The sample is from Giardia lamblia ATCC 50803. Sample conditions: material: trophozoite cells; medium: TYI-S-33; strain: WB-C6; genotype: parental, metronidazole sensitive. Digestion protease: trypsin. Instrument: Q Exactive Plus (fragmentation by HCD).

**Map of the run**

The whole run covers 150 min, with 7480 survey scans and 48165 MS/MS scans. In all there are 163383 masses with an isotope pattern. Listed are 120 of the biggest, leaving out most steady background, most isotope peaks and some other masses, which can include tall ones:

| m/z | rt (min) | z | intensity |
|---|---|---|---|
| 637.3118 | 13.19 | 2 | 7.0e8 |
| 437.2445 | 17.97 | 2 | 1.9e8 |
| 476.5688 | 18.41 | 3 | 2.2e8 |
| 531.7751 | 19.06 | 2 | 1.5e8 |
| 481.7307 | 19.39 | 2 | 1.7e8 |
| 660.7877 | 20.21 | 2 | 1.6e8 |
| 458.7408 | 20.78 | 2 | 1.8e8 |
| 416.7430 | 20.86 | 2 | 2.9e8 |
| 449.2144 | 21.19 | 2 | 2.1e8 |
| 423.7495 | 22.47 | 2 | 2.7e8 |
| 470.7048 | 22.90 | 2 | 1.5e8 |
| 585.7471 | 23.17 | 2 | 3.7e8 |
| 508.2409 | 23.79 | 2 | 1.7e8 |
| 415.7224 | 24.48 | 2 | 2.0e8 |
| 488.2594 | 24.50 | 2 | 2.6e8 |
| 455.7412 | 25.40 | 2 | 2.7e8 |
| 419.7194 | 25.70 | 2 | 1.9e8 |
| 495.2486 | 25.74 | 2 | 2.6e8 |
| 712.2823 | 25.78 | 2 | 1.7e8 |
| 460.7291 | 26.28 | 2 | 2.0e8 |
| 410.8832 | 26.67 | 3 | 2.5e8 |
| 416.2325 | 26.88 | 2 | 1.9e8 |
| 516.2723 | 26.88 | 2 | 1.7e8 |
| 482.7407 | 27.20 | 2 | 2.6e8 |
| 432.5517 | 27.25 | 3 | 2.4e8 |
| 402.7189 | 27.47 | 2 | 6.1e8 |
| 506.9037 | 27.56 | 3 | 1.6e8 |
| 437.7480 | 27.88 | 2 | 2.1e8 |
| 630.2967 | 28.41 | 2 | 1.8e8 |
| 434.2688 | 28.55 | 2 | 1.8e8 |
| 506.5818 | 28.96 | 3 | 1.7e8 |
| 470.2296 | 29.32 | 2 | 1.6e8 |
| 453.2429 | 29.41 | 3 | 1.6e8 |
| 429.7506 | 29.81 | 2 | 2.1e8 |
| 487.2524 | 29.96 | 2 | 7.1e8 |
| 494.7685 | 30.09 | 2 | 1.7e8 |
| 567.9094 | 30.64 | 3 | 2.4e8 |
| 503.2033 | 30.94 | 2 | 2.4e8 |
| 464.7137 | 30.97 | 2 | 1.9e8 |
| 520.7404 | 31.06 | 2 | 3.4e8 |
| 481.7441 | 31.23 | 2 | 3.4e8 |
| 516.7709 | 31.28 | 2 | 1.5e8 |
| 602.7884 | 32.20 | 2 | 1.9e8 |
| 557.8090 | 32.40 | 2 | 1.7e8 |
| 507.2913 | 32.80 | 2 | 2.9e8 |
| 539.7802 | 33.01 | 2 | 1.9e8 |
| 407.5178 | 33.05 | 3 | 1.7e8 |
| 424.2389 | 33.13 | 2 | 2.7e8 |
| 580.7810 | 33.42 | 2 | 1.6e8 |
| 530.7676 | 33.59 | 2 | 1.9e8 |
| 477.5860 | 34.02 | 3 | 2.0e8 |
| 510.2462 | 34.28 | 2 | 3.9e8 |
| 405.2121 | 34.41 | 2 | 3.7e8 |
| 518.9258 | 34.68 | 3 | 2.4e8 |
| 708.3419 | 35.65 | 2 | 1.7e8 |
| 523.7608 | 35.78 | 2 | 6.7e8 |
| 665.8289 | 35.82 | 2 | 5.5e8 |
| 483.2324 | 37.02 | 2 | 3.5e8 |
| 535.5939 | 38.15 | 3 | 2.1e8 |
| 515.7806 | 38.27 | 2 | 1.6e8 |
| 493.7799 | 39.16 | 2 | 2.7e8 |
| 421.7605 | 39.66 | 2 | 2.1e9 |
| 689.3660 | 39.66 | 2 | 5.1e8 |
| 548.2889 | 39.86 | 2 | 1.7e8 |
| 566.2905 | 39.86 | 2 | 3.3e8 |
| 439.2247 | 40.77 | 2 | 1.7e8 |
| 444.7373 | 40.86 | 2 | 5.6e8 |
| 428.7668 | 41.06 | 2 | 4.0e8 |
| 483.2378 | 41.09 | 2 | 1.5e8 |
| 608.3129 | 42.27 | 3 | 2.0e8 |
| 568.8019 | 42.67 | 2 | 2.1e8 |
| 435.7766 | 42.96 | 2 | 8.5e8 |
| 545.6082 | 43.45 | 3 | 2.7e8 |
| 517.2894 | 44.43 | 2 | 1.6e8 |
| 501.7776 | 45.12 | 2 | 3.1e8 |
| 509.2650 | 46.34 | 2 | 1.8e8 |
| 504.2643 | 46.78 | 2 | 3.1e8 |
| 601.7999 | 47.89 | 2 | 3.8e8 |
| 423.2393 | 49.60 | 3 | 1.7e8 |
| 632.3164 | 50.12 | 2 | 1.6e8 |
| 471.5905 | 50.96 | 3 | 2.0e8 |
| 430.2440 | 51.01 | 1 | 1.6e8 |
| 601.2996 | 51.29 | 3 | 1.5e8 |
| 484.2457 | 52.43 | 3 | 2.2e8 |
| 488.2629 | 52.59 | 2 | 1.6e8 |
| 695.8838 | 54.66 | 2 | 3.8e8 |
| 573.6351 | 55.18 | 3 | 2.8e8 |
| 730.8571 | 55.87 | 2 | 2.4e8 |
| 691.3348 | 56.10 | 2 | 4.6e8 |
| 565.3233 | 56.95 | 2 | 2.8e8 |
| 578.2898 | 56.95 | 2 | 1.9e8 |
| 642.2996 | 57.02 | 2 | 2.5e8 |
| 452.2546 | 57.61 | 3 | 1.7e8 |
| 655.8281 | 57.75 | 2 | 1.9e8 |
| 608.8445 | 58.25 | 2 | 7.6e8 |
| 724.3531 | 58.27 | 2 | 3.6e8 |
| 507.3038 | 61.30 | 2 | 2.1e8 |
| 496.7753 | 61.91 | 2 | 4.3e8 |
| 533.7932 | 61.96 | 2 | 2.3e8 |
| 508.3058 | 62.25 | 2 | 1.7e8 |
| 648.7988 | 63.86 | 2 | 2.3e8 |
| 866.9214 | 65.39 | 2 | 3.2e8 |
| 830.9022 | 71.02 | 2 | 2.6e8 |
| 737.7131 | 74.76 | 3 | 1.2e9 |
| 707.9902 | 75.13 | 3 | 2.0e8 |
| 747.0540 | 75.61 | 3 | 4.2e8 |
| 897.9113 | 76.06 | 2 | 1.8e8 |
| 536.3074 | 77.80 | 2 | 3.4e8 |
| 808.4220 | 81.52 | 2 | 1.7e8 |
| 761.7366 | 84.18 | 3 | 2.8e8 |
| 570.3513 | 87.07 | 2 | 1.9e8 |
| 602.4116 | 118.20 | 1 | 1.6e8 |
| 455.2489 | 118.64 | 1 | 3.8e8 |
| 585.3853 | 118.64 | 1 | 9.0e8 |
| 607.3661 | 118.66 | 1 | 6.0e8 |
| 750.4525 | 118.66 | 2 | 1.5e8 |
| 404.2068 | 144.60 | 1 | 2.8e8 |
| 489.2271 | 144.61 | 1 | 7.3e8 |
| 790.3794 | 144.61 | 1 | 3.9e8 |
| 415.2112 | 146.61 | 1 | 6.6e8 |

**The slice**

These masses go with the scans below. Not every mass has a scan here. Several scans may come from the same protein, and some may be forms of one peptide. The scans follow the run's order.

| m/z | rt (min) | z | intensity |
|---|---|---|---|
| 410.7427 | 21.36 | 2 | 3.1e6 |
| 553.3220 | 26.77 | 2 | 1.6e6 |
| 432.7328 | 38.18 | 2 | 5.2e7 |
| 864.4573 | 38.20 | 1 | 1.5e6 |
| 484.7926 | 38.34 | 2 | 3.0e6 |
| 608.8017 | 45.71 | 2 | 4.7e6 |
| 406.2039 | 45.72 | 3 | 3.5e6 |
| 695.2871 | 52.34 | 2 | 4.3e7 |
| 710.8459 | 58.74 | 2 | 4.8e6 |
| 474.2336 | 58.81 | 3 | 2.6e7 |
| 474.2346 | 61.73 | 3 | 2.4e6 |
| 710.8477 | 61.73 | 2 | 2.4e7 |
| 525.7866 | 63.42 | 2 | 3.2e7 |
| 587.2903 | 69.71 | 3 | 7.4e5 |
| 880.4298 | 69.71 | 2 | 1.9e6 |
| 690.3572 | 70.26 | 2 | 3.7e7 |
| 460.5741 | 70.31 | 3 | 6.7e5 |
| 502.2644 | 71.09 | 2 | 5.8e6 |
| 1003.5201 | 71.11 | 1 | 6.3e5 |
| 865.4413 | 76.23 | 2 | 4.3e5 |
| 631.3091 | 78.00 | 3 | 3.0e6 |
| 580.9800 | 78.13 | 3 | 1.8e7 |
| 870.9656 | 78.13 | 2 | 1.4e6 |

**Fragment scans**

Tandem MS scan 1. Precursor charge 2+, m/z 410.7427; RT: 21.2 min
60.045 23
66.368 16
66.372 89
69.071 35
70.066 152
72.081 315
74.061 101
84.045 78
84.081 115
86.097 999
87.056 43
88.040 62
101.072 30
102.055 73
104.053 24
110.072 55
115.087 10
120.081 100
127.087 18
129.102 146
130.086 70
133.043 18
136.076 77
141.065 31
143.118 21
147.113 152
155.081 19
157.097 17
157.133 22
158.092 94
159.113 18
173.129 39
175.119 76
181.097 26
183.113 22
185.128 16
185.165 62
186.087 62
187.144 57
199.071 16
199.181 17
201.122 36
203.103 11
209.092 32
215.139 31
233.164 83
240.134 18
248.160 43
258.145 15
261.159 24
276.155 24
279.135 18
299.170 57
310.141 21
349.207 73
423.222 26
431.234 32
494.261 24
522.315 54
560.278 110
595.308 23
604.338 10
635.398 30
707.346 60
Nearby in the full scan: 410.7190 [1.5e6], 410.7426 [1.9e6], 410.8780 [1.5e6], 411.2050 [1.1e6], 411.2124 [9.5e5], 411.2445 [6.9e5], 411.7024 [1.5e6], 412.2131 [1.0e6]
Peak assignments: -
Top hit: unassigned

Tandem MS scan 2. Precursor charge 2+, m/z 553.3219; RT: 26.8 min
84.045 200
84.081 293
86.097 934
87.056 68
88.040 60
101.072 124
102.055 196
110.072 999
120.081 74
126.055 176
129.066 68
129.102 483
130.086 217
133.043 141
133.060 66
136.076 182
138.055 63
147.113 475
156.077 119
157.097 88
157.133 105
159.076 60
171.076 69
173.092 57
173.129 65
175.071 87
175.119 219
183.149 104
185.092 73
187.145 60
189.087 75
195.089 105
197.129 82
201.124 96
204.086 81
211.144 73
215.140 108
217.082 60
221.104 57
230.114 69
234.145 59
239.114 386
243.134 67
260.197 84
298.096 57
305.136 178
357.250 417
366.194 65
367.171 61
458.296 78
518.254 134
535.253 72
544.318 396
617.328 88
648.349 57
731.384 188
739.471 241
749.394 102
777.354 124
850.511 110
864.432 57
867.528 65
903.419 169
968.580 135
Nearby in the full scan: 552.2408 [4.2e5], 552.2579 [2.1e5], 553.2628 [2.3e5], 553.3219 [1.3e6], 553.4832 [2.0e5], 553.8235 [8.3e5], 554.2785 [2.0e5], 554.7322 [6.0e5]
Peak assignments:
immonium Q-NH3: 84.05
immonium K-NH3: 84.08
immonium L/I: 86.10
immonium Q: 101.07
immonium H: 110.07
y1-H2O+: 129.10
y1-NH3+: 130.09
y1+: 147.11
internal PL-CO: 183.15
internal LT-CO: 187.15
internal LT-H2O: 197.13
internal PL: 211.14
internal LT: 215.14
b2-H2O+: 221.10
internal TQ: 230.11
b2+: 239.11
y2+: 260.20
y3+: 357.25
b7-H2O++: 366.19
b3+: 367.17
y4+: 458.30
parent-H2O++: 544.32
b6+: 648.35
b7-H2O+: 731.38
y7+: 739.47
b7+: 749.39
y8-NH3+: 850.51
y8+: 867.53
y9+: 968.58
Top hit: HTQPALTPLK
Conf.: firm
From: Ribosomal protein L3 (GL50803_0016525, A8BRZ3)

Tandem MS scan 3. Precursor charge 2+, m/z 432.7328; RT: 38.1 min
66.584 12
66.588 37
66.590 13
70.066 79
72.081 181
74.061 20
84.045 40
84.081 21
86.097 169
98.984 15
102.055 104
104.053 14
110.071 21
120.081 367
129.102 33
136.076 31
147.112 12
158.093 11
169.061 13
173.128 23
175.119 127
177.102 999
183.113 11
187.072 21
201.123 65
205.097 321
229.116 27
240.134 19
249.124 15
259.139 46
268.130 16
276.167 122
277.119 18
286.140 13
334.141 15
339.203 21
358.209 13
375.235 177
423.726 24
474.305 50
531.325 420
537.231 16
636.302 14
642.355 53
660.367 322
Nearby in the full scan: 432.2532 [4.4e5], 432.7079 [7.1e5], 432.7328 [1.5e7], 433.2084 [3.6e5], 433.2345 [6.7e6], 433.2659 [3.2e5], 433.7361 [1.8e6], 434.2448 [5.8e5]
Peak assignments:
immonium V: 72.08
immonium T: 74.06
immonium E-H2O: 84.05
immonium E: 102.06
immonium F: 120.08
y1-NH3+: 158.09
internal EG-H2O: 169.06
internal VT-CO: 173.13
y1+: 175.12
a2+: 177.10
internal VT-H2O: 183.11
internal EG: 187.07
internal VT: 201.12
b2+: 205.10
internal FE-CO: 249.12
y2-NH3+: 259.14
internal EGV-H2O: 268.13
y2+: 276.17
internal FE: 277.12
internal EGV: 286.14
b3+: 334.14
y3-NH3+: 358.21
y3+: 375.24
parent-H2O++: 423.73
y4+: 474.31
y5+: 531.33
y6-H2O+: 642.36
y6+: 660.37
Top hit: GFEGVVTR
Conf.: firm
From: Ribosomal protein L3 (GL50803_0016525, A8BRZ3)

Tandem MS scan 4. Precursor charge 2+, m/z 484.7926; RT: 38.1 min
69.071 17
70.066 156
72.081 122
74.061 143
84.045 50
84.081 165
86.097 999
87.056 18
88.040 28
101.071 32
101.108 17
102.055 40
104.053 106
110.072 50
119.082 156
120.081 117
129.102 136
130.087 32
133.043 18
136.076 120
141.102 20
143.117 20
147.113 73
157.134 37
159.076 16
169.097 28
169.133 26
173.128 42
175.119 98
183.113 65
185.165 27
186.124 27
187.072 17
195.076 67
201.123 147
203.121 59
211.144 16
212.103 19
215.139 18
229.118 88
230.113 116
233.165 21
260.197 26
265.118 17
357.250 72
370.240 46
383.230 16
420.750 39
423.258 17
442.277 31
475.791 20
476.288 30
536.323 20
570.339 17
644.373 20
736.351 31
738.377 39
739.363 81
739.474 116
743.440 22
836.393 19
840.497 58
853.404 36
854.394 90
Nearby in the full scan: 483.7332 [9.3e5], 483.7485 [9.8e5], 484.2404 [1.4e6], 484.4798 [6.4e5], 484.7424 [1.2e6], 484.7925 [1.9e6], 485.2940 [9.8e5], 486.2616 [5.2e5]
Peak assignments:
immonium P: 70.07
a1+: 74.06
immonium Q-NH3: 84.05
immonium K-NH3: 84.08
immonium L/I: 86.10
immonium Q: 101.07
immonium K: 101.11
y1-H2O+: 129.10
y1-NH3+: 130.09
internal PA-CO: 141.10
y1+: 147.11
internal PA: 169.10
internal PL: 211.14
b2-H2O+: 212.10
internal LT: 215.14
b2+: 230.11
y2+: 260.20
y3+: 357.25
y7++: 370.24
internal PALT: 383.23
parent-H2O++: 475.79
y7+: 739.47
Top hit: TQPALTPLK
Conf.: tentative
From: Ribosomal protein L3 (GL50803_0016525, A8BRZ3), if the peptide is right

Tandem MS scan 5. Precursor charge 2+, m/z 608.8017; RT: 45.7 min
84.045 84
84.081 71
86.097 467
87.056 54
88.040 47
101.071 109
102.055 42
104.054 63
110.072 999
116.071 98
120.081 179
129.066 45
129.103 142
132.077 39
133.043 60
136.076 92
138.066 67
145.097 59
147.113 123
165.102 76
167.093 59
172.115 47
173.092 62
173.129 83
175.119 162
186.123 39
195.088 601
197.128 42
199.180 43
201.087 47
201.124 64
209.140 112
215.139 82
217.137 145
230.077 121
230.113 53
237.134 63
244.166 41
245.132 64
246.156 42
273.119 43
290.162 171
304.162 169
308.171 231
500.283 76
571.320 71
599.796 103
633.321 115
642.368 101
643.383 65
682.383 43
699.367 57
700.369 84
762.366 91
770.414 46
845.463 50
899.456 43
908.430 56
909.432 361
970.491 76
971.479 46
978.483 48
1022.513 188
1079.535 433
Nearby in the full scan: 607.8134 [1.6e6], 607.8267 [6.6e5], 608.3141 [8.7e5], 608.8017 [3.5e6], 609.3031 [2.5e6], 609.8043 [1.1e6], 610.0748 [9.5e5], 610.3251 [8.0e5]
Peak assignments:
immonium E-H2O: 84.05
immonium L/I: 86.10
immonium E: 102.06
immonium H: 110.07
immonium F: 120.08
a2+: 167.09
internal TV-CO: 173.13
y1+: 175.12
b2+: 195.09
internal TV: 201.12
b3-H2O+: 290.16
y2+: 304.16
b3+: 308.17
parent-H2O++: 599.80
y5+: 633.32
y6+: 762.37
y7+: 909.43
y8+: 1022.51
y9+: 1079.54
Top hit: HGIFETVEER
Conf.: firm
From: Ribosomal protein L3 (GL50803_0016525, A8BRZ3)

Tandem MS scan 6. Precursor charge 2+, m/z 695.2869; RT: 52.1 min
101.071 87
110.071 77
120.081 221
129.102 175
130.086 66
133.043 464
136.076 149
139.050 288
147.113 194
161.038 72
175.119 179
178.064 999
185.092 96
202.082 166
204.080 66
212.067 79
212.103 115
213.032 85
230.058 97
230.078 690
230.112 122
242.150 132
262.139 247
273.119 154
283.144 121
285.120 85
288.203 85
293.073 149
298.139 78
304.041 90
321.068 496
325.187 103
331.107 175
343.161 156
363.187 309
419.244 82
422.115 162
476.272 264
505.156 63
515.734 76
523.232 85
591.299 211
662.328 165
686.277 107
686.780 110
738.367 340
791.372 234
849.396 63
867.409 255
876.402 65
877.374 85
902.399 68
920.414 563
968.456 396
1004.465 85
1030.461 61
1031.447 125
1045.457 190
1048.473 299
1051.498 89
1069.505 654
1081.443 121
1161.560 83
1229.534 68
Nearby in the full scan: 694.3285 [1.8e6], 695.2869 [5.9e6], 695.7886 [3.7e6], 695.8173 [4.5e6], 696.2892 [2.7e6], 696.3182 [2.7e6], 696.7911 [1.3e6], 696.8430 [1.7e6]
Peak assignments:
immonium F: 120.08
y1-H2O+: 129.10
y1-NH3+: 130.09
a1+: 133.04
y1+: 147.11
y2+: 262.14
a2+: 293.07
b2+: 321.07
y3+: 363.19
b3+: 422.12
y4+: 476.27
b4-H2O+: 505.16
y5+: 591.30
parent-H2O++: 686.28
parent-NH3++: 686.78
y6+: 738.37
y7-H2O+: 849.40
y7+: 867.41
y8+: 968.46
y9-H2O+: 1051.50
y9+: 1069.51
y10+: 1229.53
Top hit: C[+57.0215]C[+57.0215]TTEFDLTDK
Conf.: firm
From: Ribosomal protein L3 (GL50803_0016525, A8BRZ3)

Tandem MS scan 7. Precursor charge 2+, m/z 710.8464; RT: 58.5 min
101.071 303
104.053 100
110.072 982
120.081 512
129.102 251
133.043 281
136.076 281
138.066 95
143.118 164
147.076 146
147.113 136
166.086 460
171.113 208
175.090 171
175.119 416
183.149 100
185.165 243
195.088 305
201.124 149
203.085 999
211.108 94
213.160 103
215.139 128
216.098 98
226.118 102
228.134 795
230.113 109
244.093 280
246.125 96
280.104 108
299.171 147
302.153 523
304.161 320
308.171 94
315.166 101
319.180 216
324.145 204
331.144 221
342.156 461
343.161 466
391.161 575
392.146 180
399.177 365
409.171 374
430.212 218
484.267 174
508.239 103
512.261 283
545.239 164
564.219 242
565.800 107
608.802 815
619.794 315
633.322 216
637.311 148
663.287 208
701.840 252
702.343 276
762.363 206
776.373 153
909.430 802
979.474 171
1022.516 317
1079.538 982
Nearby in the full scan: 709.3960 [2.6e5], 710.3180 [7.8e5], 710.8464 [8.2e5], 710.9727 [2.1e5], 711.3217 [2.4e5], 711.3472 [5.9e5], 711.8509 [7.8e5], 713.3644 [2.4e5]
Against scan 5, this peptide measures about 204.09 Da heavier. The peaks in common include scan 5's y1+, y2+, y5+, y6+, y7+, y8+ and y9+. Shifted by that mass: that scan's b2+ to 399.18 (b4+ here), b3+ to 512.26 (b5+ here).
Peak assignments:
immonium H: 110.07
immonium F: 120.08
internal GI-CO: 143.12
internal GI: 171.11
y1+: 175.12
internal GH: 195.09
internal TV: 201.12
y2+: 304.16
internal HGI: 308.17
b3-H2O+: 324.15
b3+: 342.16
b4+: 399.18
a5+: 484.27
b5+: 512.26
y10++: 608.80
y5+: 633.32
y11++: 637.31
parent-H2O++: 701.84
parent-H2O++ isotope: 702.34
y6+: 762.36
y7+: 909.43
y8+: 1022.52
y9+: 1079.54
Top hit: FGHGIFETVEER
Conf.: firm
From: Ribosomal protein L3 (GL50803_0016525, A8BRZ3)

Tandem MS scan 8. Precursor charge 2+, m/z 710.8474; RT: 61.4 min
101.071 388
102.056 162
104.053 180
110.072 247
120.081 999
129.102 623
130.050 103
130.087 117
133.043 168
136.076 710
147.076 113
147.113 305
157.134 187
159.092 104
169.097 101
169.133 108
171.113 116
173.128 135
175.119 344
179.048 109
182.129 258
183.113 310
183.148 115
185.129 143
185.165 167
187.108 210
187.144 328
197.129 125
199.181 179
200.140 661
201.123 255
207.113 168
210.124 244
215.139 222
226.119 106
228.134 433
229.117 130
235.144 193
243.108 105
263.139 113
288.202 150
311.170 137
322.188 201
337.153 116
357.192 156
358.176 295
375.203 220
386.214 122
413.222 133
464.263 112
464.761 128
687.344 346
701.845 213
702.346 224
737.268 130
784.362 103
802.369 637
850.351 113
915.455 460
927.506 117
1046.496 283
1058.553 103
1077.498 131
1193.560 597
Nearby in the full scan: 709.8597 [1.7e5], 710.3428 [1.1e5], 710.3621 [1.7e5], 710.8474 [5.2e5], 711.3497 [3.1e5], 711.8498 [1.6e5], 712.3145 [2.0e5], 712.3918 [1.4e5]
Peak assignments:
a1+: 101.07
immonium E: 102.06
immonium M: 104.05
immonium F: 120.08
y1+: 175.12
a2+: 200.14
internal ID-CO: 201.12
b2-H2O+: 210.12
b2+: 228.13
internal ID: 229.12
b3-H2O+: 357.19
b3-NH3+: 358.18
b3+: 375.20
y3+: 386.21
y6+: 687.34
parent-H2O++: 701.85
parent-H2O++ isotope: 702.35
y7-H2O+: 784.36
y7+: 802.37
y8+: 915.46
y9+: 1046.50
y10+: 1193.56
Top hit: QVFMIDTAENPR
Conf.: firm
From: Ribosomal protein L3 (GL50803_0016525, A8BRZ3)

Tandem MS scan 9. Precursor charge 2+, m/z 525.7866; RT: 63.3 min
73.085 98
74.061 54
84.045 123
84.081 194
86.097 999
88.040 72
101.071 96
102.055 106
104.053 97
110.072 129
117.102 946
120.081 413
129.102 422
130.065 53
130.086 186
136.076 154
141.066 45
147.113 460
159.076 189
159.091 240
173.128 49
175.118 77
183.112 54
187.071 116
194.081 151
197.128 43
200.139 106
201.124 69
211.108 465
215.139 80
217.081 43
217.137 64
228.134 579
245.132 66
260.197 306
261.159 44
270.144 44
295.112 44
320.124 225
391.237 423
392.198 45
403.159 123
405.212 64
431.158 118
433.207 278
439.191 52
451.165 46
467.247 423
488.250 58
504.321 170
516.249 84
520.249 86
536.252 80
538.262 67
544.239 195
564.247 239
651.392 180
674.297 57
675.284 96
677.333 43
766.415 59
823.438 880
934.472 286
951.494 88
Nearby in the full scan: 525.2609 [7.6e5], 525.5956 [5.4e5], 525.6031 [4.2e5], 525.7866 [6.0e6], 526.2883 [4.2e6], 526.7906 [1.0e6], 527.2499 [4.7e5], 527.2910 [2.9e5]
Peak assignments:
immonium Q-NH3: 84.05
immonium K-NH3: 84.08
immonium L/I: 86.10
immonium D: 88.04
immonium Q: 101.07
immonium M: 104.05
immonium F: 120.08
y1-H2O+: 129.10
y1-NH3+: 130.09
y1+: 147.11
a2+: 200.14
b2-NH3+: 211.11
internal IM-CO: 217.14
b2+: 228.13
internal IM: 245.13
y2+: 260.20
internal FI: 261.16
internal GDF: 320.12
y3+: 391.24
internal FIM: 392.20
internal GDFI: 433.21
y8-H2O++: 467.25
y4+: 504.32
y5+: 651.39
y6+: 766.42
y7+: 823.44
y8-NH3+: 934.47
y8+: 951.49
Top hit: VQGDFIMIK
Conf.: firm
From: Ribosomal protein L3 (GL50803_0016525, A8BRZ3)

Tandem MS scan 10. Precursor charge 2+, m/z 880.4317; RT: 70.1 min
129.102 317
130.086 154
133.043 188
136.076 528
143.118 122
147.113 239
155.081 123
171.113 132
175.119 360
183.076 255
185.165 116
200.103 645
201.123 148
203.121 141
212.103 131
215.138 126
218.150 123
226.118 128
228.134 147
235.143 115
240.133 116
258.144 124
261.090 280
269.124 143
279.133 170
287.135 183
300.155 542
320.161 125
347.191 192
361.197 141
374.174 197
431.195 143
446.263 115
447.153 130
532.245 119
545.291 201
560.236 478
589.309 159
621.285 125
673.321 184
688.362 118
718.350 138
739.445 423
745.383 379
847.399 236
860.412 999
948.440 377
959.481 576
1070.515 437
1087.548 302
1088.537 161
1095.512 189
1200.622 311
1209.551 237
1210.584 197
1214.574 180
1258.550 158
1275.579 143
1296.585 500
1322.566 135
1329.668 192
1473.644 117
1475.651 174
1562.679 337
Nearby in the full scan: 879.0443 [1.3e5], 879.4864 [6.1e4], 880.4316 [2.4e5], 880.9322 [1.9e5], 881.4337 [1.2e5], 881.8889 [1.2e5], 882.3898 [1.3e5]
Peak assignments:
y1-H2O+: 129.10
y1-NH3+: 130.09
y1+: 147.11
y2-H2O+: 258.14
b3+: 300.16
y3+: 347.19
internal IME: 374.17
b4+: 431.20
y4+: 446.26
a5+: 532.25
b5+: 560.24
b6+: 673.32
y7+: 688.36
y8+: 745.38
y9+: 860.41
y10+: 959.48
y11-NH3+: 1070.52
y12+: 1200.62
b13-H2O+: 1296.59
y13+: 1329.67
Top hit: ADIMEIQVN[+0.9840]GGANVAEK
Conf.: firm
From: Ribosomal protein L3 (GL50803_0016525, A8BRZ3)

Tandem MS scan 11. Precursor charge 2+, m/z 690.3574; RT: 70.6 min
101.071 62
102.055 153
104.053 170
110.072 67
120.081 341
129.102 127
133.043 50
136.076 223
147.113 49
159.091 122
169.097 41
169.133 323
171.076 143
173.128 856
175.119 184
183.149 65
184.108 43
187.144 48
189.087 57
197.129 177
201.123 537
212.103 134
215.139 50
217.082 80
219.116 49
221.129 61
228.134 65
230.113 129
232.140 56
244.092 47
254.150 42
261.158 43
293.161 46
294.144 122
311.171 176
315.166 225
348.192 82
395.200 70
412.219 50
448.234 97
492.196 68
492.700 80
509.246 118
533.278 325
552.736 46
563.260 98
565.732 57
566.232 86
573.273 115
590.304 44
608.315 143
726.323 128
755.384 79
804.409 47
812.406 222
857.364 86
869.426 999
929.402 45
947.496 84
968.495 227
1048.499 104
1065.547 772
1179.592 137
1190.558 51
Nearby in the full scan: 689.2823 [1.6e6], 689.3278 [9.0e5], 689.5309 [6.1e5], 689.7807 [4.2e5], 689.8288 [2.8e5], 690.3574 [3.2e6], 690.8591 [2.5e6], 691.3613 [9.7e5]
Peak assignments:
immonium F: 120.08
immonium Y: 136.08
internal PV-CO: 169.13
a2+: 173.13
y1+: 175.12
internal NP-CO: 184.11
internal PV: 197.13
b2+: 201.12
internal NP: 212.10
internal IN: 228.13
y2+: 232.14
internal PVG: 254.15
internal NPV: 311.17
b3+: 315.17
y3+: 395.20
b4+: 412.22
y4+: 509.25
y10++: 533.28
y11++: 590.30
y5+: 608.32
y6+: 755.38
y7+: 812.41
y8+: 869.43
y9+: 968.50
y10+: 1065.55
y11+: 1179.59
Top hit: SINPVGGFVNYGR
Conf.: firm
From: Ribosomal protein L3 (GL50803_0016525, A8BRZ3)

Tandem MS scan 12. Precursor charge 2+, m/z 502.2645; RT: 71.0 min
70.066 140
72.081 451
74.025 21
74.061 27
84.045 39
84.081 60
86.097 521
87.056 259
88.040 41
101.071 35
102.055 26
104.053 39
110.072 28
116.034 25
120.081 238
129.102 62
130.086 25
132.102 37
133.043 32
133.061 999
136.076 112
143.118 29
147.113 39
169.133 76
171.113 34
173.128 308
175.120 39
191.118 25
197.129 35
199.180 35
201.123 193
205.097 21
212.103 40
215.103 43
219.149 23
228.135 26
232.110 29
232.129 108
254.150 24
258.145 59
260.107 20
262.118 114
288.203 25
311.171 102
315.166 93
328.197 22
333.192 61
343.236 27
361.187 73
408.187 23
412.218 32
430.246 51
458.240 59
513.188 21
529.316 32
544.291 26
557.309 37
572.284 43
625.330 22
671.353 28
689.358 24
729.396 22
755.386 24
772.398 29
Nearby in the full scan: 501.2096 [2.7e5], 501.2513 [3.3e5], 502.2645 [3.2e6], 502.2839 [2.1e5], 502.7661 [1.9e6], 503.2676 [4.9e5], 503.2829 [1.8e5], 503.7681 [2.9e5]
Compared with scan 11, this peptide measures about 376.19 Da lighter. Shared peaks include that scan's b2+, b3+ and b4+. Shifted by that mass: that scan's y4+ to 133.06 (y1+ here), y5+ to 232.13 (y2+ here), y10+ to 689.36 (y7+ here).
Peak assignments:
immonium P: 70.07
immonium V: 72.08
immonium L/I: 86.10
immonium N: 87.06
y1-NH3+: 116.03
immonium F: 120.08
y1+: 133.06
internal PV-CO: 169.13
a2+: 173.13
internal PV: 197.13
b2+: 201.12
internal GF: 205.10
internal NP: 212.10
y2-NH3+: 215.10
internal IN: 228.14
y2+: 232.13
internal PVG: 254.15
internal GGF: 262.12
internal NPV: 311.17
b3+: 315.17
y3-H2O+: 361.19
b4+: 412.22
internal PVGGF: 458.24
internal PVGGFV: 557.31
b7+: 625.33
y7+: 689.36
b8+: 772.40
Top hit: SINPVGGFVN
Conf.: firm
From: Ribosomal protein L3 (GL50803_0016525, A8BRZ3)

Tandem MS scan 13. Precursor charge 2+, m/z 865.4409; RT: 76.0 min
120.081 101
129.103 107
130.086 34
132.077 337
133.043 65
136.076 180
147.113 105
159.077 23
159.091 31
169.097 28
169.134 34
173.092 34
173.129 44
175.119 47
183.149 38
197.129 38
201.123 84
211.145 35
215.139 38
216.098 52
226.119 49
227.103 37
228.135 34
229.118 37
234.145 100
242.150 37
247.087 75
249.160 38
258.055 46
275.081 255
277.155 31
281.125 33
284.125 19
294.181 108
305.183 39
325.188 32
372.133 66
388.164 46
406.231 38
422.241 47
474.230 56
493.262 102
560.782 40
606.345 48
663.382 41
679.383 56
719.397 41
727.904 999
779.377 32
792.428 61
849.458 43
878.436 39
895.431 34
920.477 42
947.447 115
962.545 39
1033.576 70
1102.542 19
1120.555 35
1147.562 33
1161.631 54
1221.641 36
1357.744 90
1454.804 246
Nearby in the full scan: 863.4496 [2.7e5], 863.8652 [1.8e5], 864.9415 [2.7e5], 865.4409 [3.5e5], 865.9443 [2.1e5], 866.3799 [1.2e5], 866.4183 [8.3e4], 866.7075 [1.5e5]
Peak assignments:
y1-H2O+: 129.10
y1-NH3+: 130.09
immonium C(cam): 133.04
y1+: 147.11
internal AS: 159.08
immonium W: 159.09
internal PV-CO: 169.13
internal TA: 173.09
internal IS-CO: 173.13
internal PV: 197.13
internal IS: 201.12
internal VQ: 228.14
y2+: 234.15
internal QL: 242.15
a2+: 247.09
b2-NH3+: 258.06
b2+: 275.08
internal PPV: 294.18
y3+: 305.18
internal PVQ: 325.19
b3+: 372.13
y4+: 406.23
internal PPVQ: 422.24
y5+: 493.26
y6+: 606.35
internal PPVQLQ: 663.38
y12++: 679.38
y13-NH3++: 719.40
y13++: 727.90
y7+: 792.43
y8+: 920.48
y9+: 1033.58
y10+: 1161.63
y12+: 1357.74
y13+: 1454.80
Top hit: NC[+57.0215]PPVQLQWISTASK with an M+1 precursor
Conf.: firm
From: Ribosomal protein L3 (GL50803_0016525, A8BRZ3)

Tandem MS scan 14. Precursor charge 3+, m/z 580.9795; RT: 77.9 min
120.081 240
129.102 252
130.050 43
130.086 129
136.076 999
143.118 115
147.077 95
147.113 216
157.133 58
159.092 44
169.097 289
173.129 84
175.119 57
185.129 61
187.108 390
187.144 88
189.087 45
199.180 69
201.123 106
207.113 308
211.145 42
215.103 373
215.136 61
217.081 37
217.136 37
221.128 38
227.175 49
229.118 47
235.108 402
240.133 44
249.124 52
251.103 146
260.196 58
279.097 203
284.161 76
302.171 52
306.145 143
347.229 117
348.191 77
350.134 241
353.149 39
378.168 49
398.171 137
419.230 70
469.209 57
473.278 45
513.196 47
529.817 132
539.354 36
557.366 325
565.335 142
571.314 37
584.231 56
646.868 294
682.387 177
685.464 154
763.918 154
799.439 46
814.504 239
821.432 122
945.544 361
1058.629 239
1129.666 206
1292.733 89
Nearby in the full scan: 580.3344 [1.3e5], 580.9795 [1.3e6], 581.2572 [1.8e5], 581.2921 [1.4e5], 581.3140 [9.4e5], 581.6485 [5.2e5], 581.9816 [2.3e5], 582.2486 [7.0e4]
Peak assignments:
y1-H2O+: 129.10
y1-NH3+: 130.09
immonium Y: 136.08
y1+: 147.11
internal AL-CO: 157.13
internal IS-CO: 173.13
internal AL: 185.13
a2+: 187.11
internal IS: 201.12
internal YA-CO: 207.11
internal PI: 211.15
b2+: 215.10
internal YA: 235.11
internal DY-CO: 251.10
y2+: 260.20
internal DY: 279.10
internal AYA: 306.15
y3+: 347.23
internal YAL: 348.19
internal DYA: 350.13
b3+: 378.17
internal YAY: 398.17
internal AYAL: 419.23
internal YAYA: 469.21
y8++: 473.28
internal DYAY: 513.20
y9++: 529.82
y5-H2O+: 539.35
y5+: 557.37
y10++: 565.34
y11++: 646.87
y12++: 682.39
y6+: 685.46
y13++: 763.92
y7+: 814.50
y14++: 821.43
y8+: 945.54
y9+: 1058.63
y10+: 1129.67
y11+: 1292.73
Top hit: VDYAYALMEKPISIK
Conf.: firm
From: Ribosomal protein L3 (GL50803_0016525, A8BRZ3)

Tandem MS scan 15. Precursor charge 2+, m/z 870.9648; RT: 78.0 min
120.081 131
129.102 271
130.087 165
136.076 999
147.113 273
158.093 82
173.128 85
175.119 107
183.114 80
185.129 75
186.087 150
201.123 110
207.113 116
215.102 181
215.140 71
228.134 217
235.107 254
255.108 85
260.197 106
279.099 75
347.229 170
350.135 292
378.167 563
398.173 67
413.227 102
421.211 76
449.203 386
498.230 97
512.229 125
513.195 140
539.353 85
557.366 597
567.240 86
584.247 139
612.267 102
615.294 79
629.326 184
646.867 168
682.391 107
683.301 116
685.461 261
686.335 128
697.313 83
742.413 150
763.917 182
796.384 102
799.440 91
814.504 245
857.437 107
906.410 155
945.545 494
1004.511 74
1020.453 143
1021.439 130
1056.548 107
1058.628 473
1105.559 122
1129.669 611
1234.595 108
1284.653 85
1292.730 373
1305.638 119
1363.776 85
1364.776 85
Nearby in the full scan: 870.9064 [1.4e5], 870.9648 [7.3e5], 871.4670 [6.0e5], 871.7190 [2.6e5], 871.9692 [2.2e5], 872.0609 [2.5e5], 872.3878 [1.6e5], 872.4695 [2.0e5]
The same neutral mass as scan 14, in a different charge state and at about the same time. Shared peaks include that scan's y7+, y8+, y9+, y10+, y11+, y11++, y12++ and y13++.
Peak assignments:
y1-H2O+: 129.10
y1-NH3+: 130.09
immonium Y: 136.08
y1+: 147.11
internal IS-CO: 173.13
internal IS-H2O: 183.11
internal AL: 185.13
internal IS: 201.12
internal YA-CO: 207.11
b2+: 215.10
internal YA: 235.11
y2+: 260.20
internal DY: 279.10
y3+: 347.23
internal DYA: 350.14
b3+: 378.17
internal YAY: 398.17
a4+: 421.21
b4+: 449.20
internal DYAY: 513.20
y5-H2O+: 539.35
y5+: 557.37
b5+: 612.27
y11++: 646.87
y12++: 682.39
b6+: 683.30
y6+: 685.46
y13++: 763.92
b7+: 796.38
y7+: 814.50
y8+: 945.55
y9+: 1058.63
y10+: 1129.67
y11+: 1292.73
y12+: 1363.78
y12+ isotope: 1364.78
Top hit: VDYAYALMEKPISIK
Conf.: firm
From: Ribosomal protein L3 (GL50803_0016525, A8BRZ3)
Probably mixed in: NASYAETFDLPEEVR (2+, m/z 870.91): y1+ 175.12, b2+ 186.09, y5+ 629.33, y6+ 742.41, y7+ 857.44, y8+ 1004.51, y9+ 1105.56, y10+ 1234.60, y11+ 1305.64

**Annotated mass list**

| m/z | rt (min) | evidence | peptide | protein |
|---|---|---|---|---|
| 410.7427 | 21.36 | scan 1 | unassigned | - |
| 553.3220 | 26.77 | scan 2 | HTQPALTPLK | Ribosomal protein L3 (A8BRZ3) |
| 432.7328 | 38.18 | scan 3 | GFEGVVTR | Ribosomal protein L3 (A8BRZ3) |
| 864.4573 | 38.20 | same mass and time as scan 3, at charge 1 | GFEGVVTR | Ribosomal protein L3 (A8BRZ3) |
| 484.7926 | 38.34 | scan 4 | TQPALTPLK (only a guess) | Ribosomal protein L3 (A8BRZ3), if the peptide is right |
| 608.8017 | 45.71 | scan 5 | HGIFETVEER | Ribosomal protein L3 (A8BRZ3) |
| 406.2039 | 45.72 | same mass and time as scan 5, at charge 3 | HGIFETVEER | Ribosomal protein L3 (A8BRZ3) |
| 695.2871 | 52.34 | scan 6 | C[+57.0215]C[+57.0215]TTEFDLTDK | Ribosomal protein L3 (A8BRZ3) |
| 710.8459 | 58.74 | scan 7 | FGHGIFETVEER | Ribosomal protein L3 (A8BRZ3) |
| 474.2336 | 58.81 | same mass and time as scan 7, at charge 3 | FGHGIFETVEER | Ribosomal protein L3 (A8BRZ3) |
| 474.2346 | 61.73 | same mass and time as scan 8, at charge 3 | QVFMIDTAENPR | Ribosomal protein L3 (A8BRZ3) |
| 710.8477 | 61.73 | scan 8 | QVFMIDTAENPR | Ribosomal protein L3 (A8BRZ3) |
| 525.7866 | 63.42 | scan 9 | VQGDFIMIK | Ribosomal protein L3 (A8BRZ3) |
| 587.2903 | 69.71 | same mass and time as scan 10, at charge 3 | ADIMEIQVN[+0.9840]GGANVAEK | Ribosomal protein L3 (A8BRZ3) |
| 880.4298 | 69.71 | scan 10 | ADIMEIQVN[+0.9840]GGANVAEK | Ribosomal protein L3 (A8BRZ3) |
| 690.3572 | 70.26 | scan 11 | SINPVGGFVNYGR | Ribosomal protein L3 (A8BRZ3) |
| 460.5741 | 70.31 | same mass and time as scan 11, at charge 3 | SINPVGGFVNYGR | Ribosomal protein L3 (A8BRZ3) |
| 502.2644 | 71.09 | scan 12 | SINPVGGFVN | Ribosomal protein L3 (A8BRZ3) |
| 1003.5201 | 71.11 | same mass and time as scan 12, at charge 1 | SINPVGGFVN | Ribosomal protein L3 (A8BRZ3) |
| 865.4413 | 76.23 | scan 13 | NC[+57.0215]PPVQLQWISTASK with an M+1 precursor | Ribosomal protein L3 (A8BRZ3) |
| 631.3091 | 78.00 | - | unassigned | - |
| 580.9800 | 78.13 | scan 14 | VDYAYALMEKPISIK | Ribosomal protein L3 (A8BRZ3) |
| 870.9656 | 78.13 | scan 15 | VDYAYALMEKPISIK | Ribosomal protein L3 (A8BRZ3) |

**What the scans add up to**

- Scans 2, 3, 5, 6, 7, 8, 9, 10, 11, 12, 13, 14 and 15: 12 peptides of Ribosomal protein L3 (GL50803_0016525, A8BRZ3). These scans cover residues 162-171, 175-206, 225-232, 281-325 and 347-373 of its 379 residues. Scan 4 may belong here too.